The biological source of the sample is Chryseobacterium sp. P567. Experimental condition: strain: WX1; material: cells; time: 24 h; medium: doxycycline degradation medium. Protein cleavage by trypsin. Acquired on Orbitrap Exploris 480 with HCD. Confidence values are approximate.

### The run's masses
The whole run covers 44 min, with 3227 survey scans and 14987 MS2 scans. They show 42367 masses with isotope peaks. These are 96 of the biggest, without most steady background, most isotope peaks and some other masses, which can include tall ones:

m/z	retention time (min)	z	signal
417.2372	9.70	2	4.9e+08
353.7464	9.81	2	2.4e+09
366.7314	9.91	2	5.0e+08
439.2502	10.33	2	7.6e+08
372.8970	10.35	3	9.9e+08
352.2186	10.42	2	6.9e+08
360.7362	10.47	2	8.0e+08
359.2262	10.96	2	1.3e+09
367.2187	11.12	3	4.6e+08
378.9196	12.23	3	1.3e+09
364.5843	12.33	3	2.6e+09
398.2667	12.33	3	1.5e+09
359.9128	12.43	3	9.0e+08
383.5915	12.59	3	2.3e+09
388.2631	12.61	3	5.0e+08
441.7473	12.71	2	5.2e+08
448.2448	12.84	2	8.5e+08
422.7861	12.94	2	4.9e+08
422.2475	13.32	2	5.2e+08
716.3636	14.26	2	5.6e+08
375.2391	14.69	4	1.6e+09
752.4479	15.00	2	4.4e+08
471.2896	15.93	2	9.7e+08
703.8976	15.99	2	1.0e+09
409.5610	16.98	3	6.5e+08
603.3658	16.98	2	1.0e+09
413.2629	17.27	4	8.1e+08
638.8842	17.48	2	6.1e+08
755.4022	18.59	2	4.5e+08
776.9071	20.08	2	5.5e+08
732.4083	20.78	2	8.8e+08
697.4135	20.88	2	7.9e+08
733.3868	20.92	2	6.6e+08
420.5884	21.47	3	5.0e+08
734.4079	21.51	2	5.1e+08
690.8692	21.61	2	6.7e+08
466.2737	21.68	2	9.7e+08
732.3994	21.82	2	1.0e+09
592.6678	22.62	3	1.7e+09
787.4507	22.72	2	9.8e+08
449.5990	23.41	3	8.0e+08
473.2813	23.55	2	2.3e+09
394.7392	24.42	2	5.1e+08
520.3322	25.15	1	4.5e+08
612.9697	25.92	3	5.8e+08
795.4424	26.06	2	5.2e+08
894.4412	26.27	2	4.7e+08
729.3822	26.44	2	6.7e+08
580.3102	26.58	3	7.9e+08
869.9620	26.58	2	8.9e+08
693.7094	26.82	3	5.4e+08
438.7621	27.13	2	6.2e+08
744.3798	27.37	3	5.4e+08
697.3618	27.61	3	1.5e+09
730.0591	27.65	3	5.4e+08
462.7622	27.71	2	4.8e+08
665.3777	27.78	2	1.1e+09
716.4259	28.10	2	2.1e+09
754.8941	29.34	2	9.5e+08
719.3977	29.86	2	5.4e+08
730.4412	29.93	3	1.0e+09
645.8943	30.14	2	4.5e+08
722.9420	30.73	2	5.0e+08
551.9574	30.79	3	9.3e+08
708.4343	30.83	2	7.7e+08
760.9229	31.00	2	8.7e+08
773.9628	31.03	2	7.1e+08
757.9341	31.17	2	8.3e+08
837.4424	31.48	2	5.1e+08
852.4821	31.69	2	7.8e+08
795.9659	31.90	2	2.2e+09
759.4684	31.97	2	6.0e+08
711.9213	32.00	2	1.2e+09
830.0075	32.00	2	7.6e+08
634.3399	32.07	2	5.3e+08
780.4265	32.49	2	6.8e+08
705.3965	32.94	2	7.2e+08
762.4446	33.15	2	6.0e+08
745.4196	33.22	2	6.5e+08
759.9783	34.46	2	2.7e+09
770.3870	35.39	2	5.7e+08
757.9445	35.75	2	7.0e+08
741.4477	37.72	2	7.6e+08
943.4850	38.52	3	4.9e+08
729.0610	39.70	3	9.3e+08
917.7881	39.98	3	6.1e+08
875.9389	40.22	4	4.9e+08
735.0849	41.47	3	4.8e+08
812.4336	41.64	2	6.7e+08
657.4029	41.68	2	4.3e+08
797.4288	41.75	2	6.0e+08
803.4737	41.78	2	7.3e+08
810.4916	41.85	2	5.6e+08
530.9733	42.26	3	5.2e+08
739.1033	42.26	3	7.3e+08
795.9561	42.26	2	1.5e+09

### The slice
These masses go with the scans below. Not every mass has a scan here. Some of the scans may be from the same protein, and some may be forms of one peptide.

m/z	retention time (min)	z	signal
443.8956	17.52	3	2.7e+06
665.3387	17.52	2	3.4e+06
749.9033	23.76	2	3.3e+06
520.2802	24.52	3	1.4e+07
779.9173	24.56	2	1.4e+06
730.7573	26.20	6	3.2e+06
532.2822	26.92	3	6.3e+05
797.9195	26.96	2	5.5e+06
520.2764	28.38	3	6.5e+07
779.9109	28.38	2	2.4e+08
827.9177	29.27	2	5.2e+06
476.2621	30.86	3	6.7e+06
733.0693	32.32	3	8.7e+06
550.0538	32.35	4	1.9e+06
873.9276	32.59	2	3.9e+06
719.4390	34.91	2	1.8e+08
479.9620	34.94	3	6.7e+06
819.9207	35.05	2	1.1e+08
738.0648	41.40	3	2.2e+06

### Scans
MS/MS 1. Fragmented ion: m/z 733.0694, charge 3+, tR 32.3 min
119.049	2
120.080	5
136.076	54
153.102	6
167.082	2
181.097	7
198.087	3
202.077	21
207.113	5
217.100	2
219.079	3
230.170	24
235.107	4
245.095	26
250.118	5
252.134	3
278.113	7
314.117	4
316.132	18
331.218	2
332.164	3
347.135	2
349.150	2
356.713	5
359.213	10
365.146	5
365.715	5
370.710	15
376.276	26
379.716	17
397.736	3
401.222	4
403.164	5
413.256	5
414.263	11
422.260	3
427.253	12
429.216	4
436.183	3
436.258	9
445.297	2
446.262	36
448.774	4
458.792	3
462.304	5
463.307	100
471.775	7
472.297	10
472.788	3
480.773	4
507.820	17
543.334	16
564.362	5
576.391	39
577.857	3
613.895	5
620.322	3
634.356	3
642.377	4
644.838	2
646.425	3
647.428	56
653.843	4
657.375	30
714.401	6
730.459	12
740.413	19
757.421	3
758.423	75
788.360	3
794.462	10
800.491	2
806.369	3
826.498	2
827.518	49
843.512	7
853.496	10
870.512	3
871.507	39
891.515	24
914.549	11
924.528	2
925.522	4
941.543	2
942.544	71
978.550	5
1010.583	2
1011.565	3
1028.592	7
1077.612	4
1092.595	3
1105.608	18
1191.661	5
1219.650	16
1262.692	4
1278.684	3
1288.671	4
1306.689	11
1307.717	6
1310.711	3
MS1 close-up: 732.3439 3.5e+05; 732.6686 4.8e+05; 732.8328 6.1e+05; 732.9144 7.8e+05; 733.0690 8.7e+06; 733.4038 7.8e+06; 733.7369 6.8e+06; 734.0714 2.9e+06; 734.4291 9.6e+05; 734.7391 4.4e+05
Peptide call: (tmt)-ELANTIAYNSPM(ox)AISK(tmt)
Estimated confidence: almost certain, 99%
Protein: Enoyl-CoA hydratase (EU348_13070, A0A411DNW8, Chryseobacterium indologenes)
Marked peaks:
- y2, 463.307
- b5, 758.423
- b7, 942.544
- y4, 647.428
- Imm-Y, 136.076
- y6-CH4SO, 827.518
- y3, 576.391
- b6, 871.507
- y6²⁺, 446.262
- b4, 657.375
- internal PM(ox), 245.095
- y1, 376.276
- intact tag, 230.170
- y6, 891.515
- b5-H2O, 740.413
- internal PM(ox)A, 316.132
- b8, 1105.608
- b9, 1219.650
- b3, 543.334
- y6-CH4SO²⁺, 414.263
- b10, 1306.689
- a7, 914.549
- b6-H2O, 853.496
- b1, 359.213
- b2, 472.297
- y5, 794.462
- internal YN, 278.113
- y8-CH4SO, 1028.592
- a6, 843.512
- y7, 978.550
- internal AY-CO, 207.113
- internal SPM(ox)A, 403.164
- a9, 1191.661
- internal YNS, 365.146
- internal YN-CO, 250.118
- internal PM(ox)AI, 429.216
- y7-H2O²⁺, 480.773
- internal AY, 235.107
- a8, 1077.612
- y10-CH4SO, 1262.692
- b7-NH3, 925.522
- b10-H2O, 1288.671
- internal M(ox)A, 219.079
- y8, 1092.595
- internal AYNS, 436.183
- y5²⁺, 397.736
- a10, 1278.684
- internal M(ox)AI, 332.164
- internal PM(ox)-CO, 217.100
- internal AYN, 349.150
- a1, 331.218
- y2-H2O, 445.297
- b7-H2O, 924.528
- internal YNS-H2O, 347.135

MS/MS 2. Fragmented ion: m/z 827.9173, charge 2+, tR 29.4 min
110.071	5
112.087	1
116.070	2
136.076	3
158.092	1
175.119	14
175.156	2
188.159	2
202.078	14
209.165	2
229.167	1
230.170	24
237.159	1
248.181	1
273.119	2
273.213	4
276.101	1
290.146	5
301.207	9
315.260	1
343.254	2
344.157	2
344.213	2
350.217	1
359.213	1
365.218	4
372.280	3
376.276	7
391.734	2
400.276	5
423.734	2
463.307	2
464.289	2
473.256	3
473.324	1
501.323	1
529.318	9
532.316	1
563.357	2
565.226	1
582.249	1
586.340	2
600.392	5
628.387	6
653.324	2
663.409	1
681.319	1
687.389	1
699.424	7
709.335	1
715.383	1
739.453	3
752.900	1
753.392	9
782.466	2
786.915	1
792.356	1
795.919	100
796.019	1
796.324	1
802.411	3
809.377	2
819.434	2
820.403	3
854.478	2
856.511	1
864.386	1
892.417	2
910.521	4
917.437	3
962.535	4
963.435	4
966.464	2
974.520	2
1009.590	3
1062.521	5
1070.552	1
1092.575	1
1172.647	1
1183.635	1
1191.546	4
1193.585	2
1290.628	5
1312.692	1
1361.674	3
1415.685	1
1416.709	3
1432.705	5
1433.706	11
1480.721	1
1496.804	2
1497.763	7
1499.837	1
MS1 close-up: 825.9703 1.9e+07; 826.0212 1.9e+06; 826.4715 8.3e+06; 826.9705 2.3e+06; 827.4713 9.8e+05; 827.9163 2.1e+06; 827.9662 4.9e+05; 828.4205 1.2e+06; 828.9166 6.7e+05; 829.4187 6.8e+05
Peptide call: (tmt)-AVEVAM(ox)QVYEDR
Estimated confidence: almost certain, 99%
Protein: GTPase Der (der, A0A411DK24, Chryseobacterium indologenes)
Marked peaks:
- precursor-CH4SO²⁺, 795.919
- intact tag, 230.170
- y1, 175.119
- b3, 529.318
- b1, 301.207
- b5, 699.424
- b4, 628.387
- y2, 290.146
- a4, 600.392
- b2, 400.276
- y11-CH4SO, 1290.628
- y9-CH4SO, 1062.521
- a1, 273.213
- b7-CH4SO, 910.521
- a2, 372.280
- b8-CH4SO, 1009.590
- Imm-Y, 136.076
- b6-CH4SO, 782.466
- y7-CH4SO, 892.417
- y6, 809.377
- y2-NH3, 273.119
- b7, 974.520
- y1-NH3, 158.092
- b11, 1480.721
- a3, 501.323
- b9-CH4SO, 1172.647
- y4-NH3, 565.226
- y6-NH3, 792.356
- y4, 582.249
- Imm-R-NH3, 112.087
- y5, 681.319

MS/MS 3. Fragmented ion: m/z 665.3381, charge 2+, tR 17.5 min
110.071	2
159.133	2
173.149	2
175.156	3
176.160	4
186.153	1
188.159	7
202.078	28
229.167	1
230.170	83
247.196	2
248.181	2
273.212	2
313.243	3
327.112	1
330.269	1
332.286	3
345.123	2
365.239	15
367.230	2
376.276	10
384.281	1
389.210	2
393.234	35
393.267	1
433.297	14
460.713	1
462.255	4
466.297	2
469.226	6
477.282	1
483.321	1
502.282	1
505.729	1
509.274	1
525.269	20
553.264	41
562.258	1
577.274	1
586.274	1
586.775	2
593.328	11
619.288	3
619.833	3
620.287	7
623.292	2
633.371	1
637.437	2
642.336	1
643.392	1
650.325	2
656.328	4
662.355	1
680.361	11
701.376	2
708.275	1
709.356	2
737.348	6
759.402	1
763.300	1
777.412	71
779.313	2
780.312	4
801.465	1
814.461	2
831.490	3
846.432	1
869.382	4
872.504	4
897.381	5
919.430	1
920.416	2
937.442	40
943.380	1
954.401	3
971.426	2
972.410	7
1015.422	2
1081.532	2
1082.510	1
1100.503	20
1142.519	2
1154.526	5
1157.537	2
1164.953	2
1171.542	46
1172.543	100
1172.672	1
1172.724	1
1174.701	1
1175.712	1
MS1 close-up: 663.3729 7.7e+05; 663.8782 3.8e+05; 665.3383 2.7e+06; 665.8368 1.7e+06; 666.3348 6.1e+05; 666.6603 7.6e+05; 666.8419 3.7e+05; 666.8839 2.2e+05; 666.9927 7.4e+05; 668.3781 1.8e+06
Peptide call: (tmt)-YC(cam)PSC(cam)GK(tmt)
Estimated confidence: almost certain, 99%
Protein: NUDIX domain-containing protein (EU348_13085, A0A411DNW2, Chryseobacterium indologenes)
Marked peaks:
- intact tag, 230.170
- y5, 777.412
- b2, 553.264
- y6, 937.442
- b1, 393.234
- a2, 525.269
- a1, 365.239
- y2, 433.297
- y3, 593.328
- y4, 680.361
- y1, 376.276
- b4, 737.348
- y6²⁺, 469.226
- b5, 897.381
- a5, 869.382
- precursor-H2O²⁺, 656.328
- b6, 954.401
- y5²⁺, 389.210
- internal C(cam)PS, 345.123
- y6-NH3, 920.416
- a4, 709.356
- y6-H2O, 919.430
- y6-NH3²⁺, 460.713
- internal C(cam)PS-H2O, 327.112
- y5-H2O, 759.402
- y4-H2O, 662.355

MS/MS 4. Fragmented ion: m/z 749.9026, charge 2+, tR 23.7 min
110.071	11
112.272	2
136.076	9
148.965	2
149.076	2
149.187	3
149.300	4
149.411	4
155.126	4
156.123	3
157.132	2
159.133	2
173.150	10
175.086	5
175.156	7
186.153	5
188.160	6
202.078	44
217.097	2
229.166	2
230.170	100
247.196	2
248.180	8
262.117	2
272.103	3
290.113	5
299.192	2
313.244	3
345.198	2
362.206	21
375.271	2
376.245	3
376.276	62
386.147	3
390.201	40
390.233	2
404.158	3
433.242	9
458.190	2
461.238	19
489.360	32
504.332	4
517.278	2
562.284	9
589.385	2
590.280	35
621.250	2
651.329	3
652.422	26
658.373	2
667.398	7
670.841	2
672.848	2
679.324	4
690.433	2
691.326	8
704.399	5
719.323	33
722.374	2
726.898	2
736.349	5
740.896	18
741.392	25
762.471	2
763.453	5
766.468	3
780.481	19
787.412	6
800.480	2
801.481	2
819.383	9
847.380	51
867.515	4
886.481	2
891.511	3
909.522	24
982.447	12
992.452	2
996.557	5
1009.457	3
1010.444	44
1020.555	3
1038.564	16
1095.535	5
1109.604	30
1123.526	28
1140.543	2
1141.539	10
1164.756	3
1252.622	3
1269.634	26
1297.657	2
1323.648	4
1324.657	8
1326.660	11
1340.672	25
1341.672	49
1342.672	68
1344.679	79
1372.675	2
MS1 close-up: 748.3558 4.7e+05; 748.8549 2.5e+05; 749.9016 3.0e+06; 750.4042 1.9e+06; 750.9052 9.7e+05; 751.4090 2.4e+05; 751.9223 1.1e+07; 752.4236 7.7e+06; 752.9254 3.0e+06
Peptide call: (tmt)-C(cam)AEEQYLK(tmt)
Estimated confidence: almost certain, 99%
Protein: Tetratricopeptide repeat protein (EU348_09610, A0A411DM64, Chryseobacterium indologenes)
Marked peaks:
- intact tag, 230.170
- y1, 376.276
- b5, 847.380
- b6, 1010.444
- b1, 390.201
- b3, 590.280
- b4, 719.323
- y2, 489.360
- y7, 1109.604
- b7, 1123.526
- y3, 652.422
- precursor-NH3²⁺, 741.392
- y5, 909.522
- a1, 362.206
- b2, 461.238
- y4, 780.481
- precursor-H2O²⁺, 740.896
- y6, 1038.564
- a6, 982.447
- a3, 562.284
- Imm-Y, 136.076
- a5, 819.383
- a2, 433.242
- a4, 691.326
- y4-NH3, 763.453
- a7, 1095.535
- y6-H2O, 1020.555
- y5-H2O, 891.511
- y4-H2O, 762.471
- internal AEEQ, 458.190

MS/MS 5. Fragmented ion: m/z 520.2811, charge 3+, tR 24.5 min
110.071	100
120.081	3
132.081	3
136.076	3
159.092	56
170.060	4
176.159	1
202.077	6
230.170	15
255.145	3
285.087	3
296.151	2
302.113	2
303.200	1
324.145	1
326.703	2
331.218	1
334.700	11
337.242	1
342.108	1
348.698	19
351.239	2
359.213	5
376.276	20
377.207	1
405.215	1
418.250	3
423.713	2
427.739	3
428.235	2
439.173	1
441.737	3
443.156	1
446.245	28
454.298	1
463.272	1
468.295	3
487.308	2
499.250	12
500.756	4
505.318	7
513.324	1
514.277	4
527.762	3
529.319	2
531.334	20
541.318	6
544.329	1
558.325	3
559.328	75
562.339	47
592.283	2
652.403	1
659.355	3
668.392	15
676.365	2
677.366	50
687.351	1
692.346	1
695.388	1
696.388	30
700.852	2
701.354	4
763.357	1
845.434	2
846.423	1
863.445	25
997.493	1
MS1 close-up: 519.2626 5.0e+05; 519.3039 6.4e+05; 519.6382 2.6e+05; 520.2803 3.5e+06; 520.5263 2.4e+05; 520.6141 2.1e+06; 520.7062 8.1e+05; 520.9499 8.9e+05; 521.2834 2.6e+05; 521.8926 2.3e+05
Peptide call: (tmt)-ESLHWDGEK(tmt)
Estimated confidence: almost certain, 99%
Protein: NUDIX domain-containing protein (EU348_13085, A0A411DNW2, Chryseobacterium indologenes)
Marked peaks:
- Imm-H, 110.071
- b3, 559.328
- Imm-W, 159.092
- y4, 677.366
- y3, 562.339
- b4, 696.388
- b2, 446.245
- y5, 863.445
- a3, 531.334
- y1, 376.276
- b4²⁺, 348.698
- intact tag, 230.170
- a4, 668.392
- b6²⁺, 499.250
- y2, 505.318
- b3-H2O, 541.318
- b1, 359.213
- y6²⁺, 500.756
- precursor-H2O³⁺, 514.277
- y4-H2O, 659.355
- b7²⁺, 527.762
- b5²⁺, 441.737
- a2, 418.250
- y5-H2O, 845.434
- internal HW-CO, 296.151
- y5-NH3²⁺, 423.713
- b2-H2O, 428.235
- internal WD, 302.113
- y2-H2O, 487.308
- b8²⁺, 592.283
- internal HW, 324.145
- y3-H2O, 544.329
- internal HWD, 439.173
- b6, 997.493
- y5-NH3, 846.423
- a1, 331.218

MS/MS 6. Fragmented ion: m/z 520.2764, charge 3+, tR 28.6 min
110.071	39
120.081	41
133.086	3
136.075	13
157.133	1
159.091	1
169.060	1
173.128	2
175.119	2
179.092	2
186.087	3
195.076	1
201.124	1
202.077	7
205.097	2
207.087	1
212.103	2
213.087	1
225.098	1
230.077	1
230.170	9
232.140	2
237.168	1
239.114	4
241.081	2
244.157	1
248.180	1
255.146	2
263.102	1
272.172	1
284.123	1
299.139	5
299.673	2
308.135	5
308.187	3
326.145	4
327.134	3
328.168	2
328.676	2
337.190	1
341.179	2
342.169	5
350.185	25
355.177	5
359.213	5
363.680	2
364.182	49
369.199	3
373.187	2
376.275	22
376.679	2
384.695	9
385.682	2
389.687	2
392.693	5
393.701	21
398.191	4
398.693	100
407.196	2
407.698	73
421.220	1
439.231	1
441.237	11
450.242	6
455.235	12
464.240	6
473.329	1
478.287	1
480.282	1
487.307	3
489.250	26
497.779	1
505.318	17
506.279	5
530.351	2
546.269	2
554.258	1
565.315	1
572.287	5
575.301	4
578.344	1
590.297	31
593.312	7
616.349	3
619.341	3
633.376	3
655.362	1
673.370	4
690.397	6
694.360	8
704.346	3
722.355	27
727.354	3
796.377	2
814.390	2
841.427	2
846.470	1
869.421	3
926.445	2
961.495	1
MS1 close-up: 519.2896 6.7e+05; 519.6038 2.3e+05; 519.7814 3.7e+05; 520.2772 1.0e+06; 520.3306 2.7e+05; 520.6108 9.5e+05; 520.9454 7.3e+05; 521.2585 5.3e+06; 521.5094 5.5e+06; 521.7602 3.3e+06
Peptide call: (tmt)-EFSEFGQEK(tmt)
Estimated confidence: almost certain, 99%
Protein: Enoyl-CoA hydratase (EU348_13070, A0A411DNW8, Chryseobacterium indologenes)
Marked peaks:
- Imm-F, 120.081
- b4, 722.355
- y1, 376.275
- y2, 505.318
- intact tag, 230.170
- a4, 694.360
- b3, 593.312
- y4, 690.397
- b2, 506.279
- b1, 359.213
- y4-NH3, 673.370
- b3-H2O, 575.301
- y3-NH3, 616.349
- y2-H2O, 487.307
- b5, 869.421
- y3-H2O²⁺, 308.187
- y3, 633.376
- b4-H2O, 704.346
- b6, 926.445
- a5, 841.427
- y2-H2O²⁺, 244.157
- a3, 565.315
- a2, 478.287
- y4-NH3²⁺, 337.190

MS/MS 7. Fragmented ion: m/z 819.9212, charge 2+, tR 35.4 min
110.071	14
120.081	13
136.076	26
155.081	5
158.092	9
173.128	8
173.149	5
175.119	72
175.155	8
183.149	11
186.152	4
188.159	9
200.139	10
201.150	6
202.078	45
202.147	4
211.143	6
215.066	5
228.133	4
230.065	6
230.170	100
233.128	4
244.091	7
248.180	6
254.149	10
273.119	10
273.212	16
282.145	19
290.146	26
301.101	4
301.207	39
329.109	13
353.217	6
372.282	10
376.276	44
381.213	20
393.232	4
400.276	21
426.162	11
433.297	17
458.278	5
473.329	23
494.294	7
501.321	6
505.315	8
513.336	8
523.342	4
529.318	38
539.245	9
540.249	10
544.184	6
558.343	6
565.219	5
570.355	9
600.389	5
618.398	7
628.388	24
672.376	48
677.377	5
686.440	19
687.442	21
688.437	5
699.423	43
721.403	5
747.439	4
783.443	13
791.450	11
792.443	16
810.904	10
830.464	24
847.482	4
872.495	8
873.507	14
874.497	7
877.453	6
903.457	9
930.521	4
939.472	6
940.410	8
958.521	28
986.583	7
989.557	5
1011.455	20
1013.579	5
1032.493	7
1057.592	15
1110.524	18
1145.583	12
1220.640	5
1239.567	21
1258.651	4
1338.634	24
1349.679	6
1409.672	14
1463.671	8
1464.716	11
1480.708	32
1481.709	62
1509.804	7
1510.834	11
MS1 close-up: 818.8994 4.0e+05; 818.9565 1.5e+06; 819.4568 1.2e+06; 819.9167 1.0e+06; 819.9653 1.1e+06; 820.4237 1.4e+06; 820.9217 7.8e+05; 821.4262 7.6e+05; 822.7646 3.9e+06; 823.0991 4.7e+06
Against scan 2, this peptide measures about 15.99 Da lighter. Shared peaks include scan 2's b1, b2, b3, b4, b5, y1 and y2. Moved by the same mass: that scan's b7 to 958.521, b11 to 1464.716.
Peptide call: (tmt)-AVEVAMQVYEDR
Estimated confidence: almost certain, 99%
Protein: GTPase Der (der, A0A411DK24, Chryseobacterium indologenes)
Marked peaks:
- intact tag, 230.170
- y1, 175.119
- b5, 699.423
- b1, 301.207
- b3, 529.318
- b7, 958.521
- Imm-Y, 136.076
- y2, 290.146
- y11, 1338.634
- b4, 628.388
- b6, 830.464
- y10, 1239.567
- b2, 400.276
- y8, 1011.455
- y9, 1110.524
- a1, 273.212
- b8, 1057.592
- b11, 1464.716
- y2-NH3, 273.119
- a2, 372.282
- y1-NH3, 158.092
- y7, 940.410
- a3, 501.321
- y4-NH3, 565.219
- a4, 600.389
- a7, 930.521

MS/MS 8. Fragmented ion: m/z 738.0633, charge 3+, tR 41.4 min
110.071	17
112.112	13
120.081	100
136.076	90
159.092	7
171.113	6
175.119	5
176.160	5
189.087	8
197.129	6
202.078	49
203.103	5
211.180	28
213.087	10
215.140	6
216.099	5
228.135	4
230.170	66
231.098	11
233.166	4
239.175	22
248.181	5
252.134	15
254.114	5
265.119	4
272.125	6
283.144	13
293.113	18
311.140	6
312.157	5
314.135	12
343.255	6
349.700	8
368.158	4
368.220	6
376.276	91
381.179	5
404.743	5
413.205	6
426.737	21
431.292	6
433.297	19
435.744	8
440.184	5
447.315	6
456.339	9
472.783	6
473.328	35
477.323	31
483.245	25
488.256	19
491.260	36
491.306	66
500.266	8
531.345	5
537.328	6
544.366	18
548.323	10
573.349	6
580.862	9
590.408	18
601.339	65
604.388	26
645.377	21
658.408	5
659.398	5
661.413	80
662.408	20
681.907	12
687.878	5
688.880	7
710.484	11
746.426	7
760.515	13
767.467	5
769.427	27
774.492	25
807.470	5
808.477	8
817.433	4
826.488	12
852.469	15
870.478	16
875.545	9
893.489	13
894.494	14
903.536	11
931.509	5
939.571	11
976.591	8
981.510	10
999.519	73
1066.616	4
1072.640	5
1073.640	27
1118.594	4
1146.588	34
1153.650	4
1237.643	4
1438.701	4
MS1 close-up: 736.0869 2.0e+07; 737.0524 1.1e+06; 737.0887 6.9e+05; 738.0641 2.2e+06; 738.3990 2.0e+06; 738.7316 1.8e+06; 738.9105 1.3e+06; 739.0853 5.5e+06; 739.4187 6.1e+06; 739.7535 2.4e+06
Peptide call: (tmt)-EELPATEFYQ(deam)LGIDK(tmt)
Estimated confidence: almost certain, 99%
Protein: GTPase Der (der, A0A411DK24, Chryseobacterium indologenes)
Marked peaks:
- Imm-F, 120.081
- y1, 376.276
- Imm-Y, 136.076
- y4, 661.413
- b7, 999.519
- intact tag, 230.170
- y2, 491.306
- b3, 601.339
- b8, 1146.588
- b5, 769.427
- y3, 604.388
- y5, 774.492
- b2, 488.256
- internal YQ(deam), 293.113
- b6, 870.478
- b6-H2O, 852.469
- internal FY-CO, 283.144
- internal TE, 231.098
- y6, 903.536
- b7-H2O, 981.510
- internal TE-H2O, 213.087
- internal LG, 171.113
- a3, 573.349
- internal FY, 311.140
- internal EFY, 440.184
- internal TE-CO, 203.103
- b10, 1438.701
- internal YQ(deam)-CO, 265.119
- a8, 1118.594

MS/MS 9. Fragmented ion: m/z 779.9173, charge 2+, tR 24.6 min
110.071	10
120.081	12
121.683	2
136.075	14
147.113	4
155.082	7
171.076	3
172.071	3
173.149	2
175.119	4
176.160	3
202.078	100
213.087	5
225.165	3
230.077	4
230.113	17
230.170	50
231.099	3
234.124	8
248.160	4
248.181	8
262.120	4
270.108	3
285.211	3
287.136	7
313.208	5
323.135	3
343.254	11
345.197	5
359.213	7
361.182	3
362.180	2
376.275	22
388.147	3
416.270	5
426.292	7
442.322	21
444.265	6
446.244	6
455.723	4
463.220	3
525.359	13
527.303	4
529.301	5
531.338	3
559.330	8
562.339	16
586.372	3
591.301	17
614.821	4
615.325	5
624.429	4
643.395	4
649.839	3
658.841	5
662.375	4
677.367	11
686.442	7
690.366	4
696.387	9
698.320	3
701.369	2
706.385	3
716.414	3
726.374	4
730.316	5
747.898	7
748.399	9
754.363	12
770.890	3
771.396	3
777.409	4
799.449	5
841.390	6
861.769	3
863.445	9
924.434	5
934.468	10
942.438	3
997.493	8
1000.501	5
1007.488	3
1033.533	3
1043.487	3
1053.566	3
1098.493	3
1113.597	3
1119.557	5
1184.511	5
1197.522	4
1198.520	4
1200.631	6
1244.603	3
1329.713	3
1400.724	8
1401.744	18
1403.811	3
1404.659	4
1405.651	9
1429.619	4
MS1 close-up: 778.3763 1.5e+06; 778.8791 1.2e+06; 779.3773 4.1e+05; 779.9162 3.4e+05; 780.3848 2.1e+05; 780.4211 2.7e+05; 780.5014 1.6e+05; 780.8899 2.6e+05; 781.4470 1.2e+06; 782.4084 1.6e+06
Same neutral mass as scan 5, in a different charge state and at about the same time. Shared peaks include scan 5's b2, b3, b4, b6, y1, y3, y4 and y5.
Peptide call: (tmt)-ESLHWDGEK(tmt)
Estimated confidence: almost certain, 99%
Protein: NUDIX domain-containing protein (EU348_13085, A0A411DNW2, Chryseobacterium indologenes)
Marked peaks:
- intact tag, 230.170
- y1, 376.275
- y3, 562.339
- y4, 677.367
- Imm-H, 110.071
- y5, 863.445
- b4, 696.387
- b6, 997.493
- b3, 559.330
- b1, 359.213
- b2, 446.244
- y8, 1200.631
- y6, 1000.501
- a3, 531.338
- precursor-NH3²⁺, 771.396
- y7, 1113.597

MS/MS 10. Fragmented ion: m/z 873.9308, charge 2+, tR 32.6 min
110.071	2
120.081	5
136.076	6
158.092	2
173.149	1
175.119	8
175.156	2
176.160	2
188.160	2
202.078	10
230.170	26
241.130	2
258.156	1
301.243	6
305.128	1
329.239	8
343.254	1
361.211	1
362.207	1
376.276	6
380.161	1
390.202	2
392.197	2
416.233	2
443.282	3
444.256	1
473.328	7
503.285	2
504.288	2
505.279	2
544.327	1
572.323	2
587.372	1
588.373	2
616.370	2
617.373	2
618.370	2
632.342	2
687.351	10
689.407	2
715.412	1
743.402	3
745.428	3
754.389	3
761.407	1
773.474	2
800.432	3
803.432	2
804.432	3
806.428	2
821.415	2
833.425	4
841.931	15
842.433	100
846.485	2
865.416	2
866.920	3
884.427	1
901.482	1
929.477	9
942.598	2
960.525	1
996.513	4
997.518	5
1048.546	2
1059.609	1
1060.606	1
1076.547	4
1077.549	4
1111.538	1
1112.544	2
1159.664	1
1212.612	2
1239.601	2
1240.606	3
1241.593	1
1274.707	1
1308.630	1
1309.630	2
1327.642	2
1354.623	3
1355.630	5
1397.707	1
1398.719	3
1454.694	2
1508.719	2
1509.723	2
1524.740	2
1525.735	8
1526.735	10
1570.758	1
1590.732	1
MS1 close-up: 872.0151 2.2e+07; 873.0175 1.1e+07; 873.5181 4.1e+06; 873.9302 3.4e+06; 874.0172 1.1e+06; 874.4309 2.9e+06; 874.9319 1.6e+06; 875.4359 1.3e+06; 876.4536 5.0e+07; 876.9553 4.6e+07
Peptide call: (tmt)-VNEDLEFYSVM(ox)R
Estimated confidence: almost certain, 99%
Protein: GTPase Der (der, A0A411DK24, Chryseobacterium indologenes)
Marked peaks:
- intact tag, 230.170
- precursor-CH4SO²⁺, 841.931
- b4, 687.351
- b6, 929.477
- b1, 329.239
- y1, 175.119
- a1, 301.243
- Imm-Y, 136.076
- Imm-F, 120.081
- y8-CH4SO isotope, 997.518
- y8-CH4SO, 996.513
- b7 isotope, 1077.549
- b7, 1076.547
- y11-CH4SO, 1354.623
- b2, 443.282
- b5, 800.432
- y6-CH4SO, 754.389
- b3, 572.323
- precursor-NH3²⁺, 865.416
- b8, 1239.601
- a7, 1048.546
- y1-NH3, 158.092
- a3, 544.327
- y9-CH4SO, 1111.538
- y2-NH3, 305.128
- b9-H2O, 1308.630
- y4-CH4SO, 444.256
- a6, 901.482
- y2-CH4SO, 258.156

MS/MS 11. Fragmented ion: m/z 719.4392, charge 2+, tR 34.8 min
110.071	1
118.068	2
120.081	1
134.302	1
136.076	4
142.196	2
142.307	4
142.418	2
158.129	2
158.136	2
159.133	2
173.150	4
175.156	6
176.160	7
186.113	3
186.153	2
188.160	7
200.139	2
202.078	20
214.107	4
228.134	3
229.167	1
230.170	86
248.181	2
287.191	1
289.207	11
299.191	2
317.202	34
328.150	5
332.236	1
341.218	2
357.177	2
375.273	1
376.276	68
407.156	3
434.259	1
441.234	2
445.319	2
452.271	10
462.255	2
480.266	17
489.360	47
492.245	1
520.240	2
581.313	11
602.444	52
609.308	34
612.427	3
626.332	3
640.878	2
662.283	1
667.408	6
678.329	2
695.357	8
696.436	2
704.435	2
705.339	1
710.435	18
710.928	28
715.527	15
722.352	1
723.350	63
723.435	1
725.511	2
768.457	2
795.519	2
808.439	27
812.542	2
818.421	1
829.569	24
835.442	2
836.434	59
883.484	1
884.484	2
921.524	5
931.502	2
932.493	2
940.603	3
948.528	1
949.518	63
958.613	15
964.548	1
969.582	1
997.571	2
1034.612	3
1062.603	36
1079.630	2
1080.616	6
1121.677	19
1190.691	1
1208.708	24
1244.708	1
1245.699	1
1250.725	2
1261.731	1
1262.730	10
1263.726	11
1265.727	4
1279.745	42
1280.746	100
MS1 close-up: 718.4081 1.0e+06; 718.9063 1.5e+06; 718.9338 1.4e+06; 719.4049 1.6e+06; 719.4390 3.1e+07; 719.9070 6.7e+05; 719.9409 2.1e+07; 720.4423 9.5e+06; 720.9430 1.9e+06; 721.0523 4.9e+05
Peptide call: (tmt)-SYENILLK(tmt)
Estimated confidence: highly likely, 95%
Could also be: (tmt)-SYENLLLK(tmt), less likely, 5%
Protein: Enoyl-CoA hydratase (EU348_13070, A0A411DNW8, Chryseobacterium indologenes)
Marked peaks under the best match:
- intact tag, 230.170
- y1, 376.276
- b6, 949.518
- b4, 723.350
- b5, 836.434
- y3, 602.444
- y2, 489.360
- b7, 1062.603
- b1, 317.202
- b3, 609.308
- precursor-NH3²⁺, 710.928
- a5, 808.439
- y5, 829.569
- y7, 1121.677
- precursor-H2O²⁺, 710.435
- b2, 480.266
- y6, 958.613
- y4, 715.527
- a1, 289.207
- a3, 581.313
- a2, 452.271
- a4, 695.357
- a6, 921.524
- Imm-Y, 136.076
- internal YEN, 407.156
- internal NI, 228.134
- y6-H2O, 940.603
- a7, 1034.612
- y5-NH3, 812.542
- b6-NH3, 932.493
- internal ENI, 357.177
- internal NI-CO, 200.139
- b2-H2O, 462.255
- internal YENI, 520.240
- internal NIL, 341.218
- b6-H2O, 931.502
- b5-H2O, 818.421
- b4-H2O, 705.339

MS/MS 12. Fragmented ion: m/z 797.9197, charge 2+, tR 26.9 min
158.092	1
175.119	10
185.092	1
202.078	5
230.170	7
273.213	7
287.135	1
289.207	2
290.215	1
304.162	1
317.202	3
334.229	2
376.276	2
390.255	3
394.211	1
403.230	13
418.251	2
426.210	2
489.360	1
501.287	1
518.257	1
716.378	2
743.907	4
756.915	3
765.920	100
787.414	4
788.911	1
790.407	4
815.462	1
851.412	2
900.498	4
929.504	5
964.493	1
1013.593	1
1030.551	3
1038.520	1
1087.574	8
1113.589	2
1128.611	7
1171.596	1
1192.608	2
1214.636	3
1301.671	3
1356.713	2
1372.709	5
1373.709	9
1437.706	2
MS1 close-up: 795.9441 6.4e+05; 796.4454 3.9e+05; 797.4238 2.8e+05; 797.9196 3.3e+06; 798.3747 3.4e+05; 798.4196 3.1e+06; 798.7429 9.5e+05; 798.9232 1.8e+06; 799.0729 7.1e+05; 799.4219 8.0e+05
Peptide call: (tmt)-STM(ox)TNALLDVER
Estimated confidence: almost certain, 99%
Protein: GTPase Der (der, A0A411DK24, Chryseobacterium indologenes)
Marked peaks:
- precursor-CH4SO²⁺, 765.920
- y3, 403.230
- y1, 175.119
- b9-CH4SO, 1128.611
- intact tag, 230.170
- y8, 929.504
- b6-CH4SO, 787.414
- b7-CH4SO, 900.498
- b1, 317.202
- a2, 390.255
- y11-CH4SO, 1214.636
- y9, 1030.551
- y10-CH4SO, 1113.589
- b9, 1192.608
- b6, 851.412
- b11-CH4SO, 1356.713
- b5-CH4SO, 716.378
- b2, 418.251
- a1, 289.207
- b7, 964.493
- y2-NH3, 287.135
- y4, 518.257
- y7, 815.462
- precursor-H2O²⁺, 788.911
- y1-NH3, 158.092
- b3-CH4SO, 501.287
- y2, 304.162

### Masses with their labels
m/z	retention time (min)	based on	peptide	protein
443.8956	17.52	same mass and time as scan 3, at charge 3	(tmt)-YC(cam)PSC(cam)GK(tmt)	NUDIX domain-containing protein (A0A411DNW2)
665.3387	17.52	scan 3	(tmt)-YC(cam)PSC(cam)GK(tmt)	NUDIX domain-containing protein (A0A411DNW2)
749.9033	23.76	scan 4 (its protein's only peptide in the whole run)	(tmt)-C(cam)AEEQYLK(tmt)	Tetratricopeptide repeat protein (A0A411DM64) (rests on one peptide)
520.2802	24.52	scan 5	(tmt)-ESLHWDGEK(tmt)	NUDIX domain-containing protein (A0A411DNW2)
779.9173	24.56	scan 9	(tmt)-ESLHWDGEK(tmt)	NUDIX domain-containing protein (A0A411DNW2)
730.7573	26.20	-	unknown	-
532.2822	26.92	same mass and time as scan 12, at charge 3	(tmt)-STM(ox)TNALLDVER	der
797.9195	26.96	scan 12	(tmt)-STM(ox)TNALLDVER	der
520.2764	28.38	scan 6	(tmt)-EFSEFGQEK(tmt)	Enoyl-CoA hydratase (A0A411DNW8)
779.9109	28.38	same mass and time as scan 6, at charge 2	(tmt)-EFSEFGQEK(tmt)	Enoyl-CoA hydratase (A0A411DNW8)
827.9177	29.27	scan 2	(tmt)-AVEVAM(ox)QVYEDR	der
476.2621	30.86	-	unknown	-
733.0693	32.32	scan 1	(tmt)-ELANTIAYNSPM(ox)AISK(tmt)	Enoyl-CoA hydratase (A0A411DNW8)
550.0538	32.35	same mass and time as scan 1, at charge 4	(tmt)-ELANTIAYNSPM(ox)AISK(tmt)	Enoyl-CoA hydratase (A0A411DNW8)
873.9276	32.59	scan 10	(tmt)-VNEDLEFYSVM(ox)R	der
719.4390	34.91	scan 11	(tmt)-SYENILLK(tmt)	Enoyl-CoA hydratase (A0A411DNW8)
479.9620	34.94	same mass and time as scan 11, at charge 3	(tmt)-SYENILLK(tmt)	Enoyl-CoA hydratase (A0A411DNW8)
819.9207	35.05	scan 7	(tmt)-AVEVAMQVYEDR	der
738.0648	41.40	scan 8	(tmt)-EELPATEFYQ(deam)LGIDK(tmt)	der

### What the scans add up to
- Scans 1, 6 and 11: 3 peptides of Enoyl-CoA hydratase (EU348_13070, A0A411DNW8, Chryseobacterium indologenes). These scans cover residues 2-9, 70-78 and 195-210 of its 255 residues.
- Scans 2, 7, 8, 10 and 12: 4 peptides of GTPase Der (der, A0A411DK24, Chryseobacterium indologenes). These scans cover residues 126-140, 189-200, 239-250 and 340-351 of its 436 residues.
- Scans 3, 5 and 9: 2 peptides of NUDIX domain-containing protein (EU348_13085, A0A411DNW2, Chryseobacterium indologenes). These scans cover residues 6-21 of its 170 residues.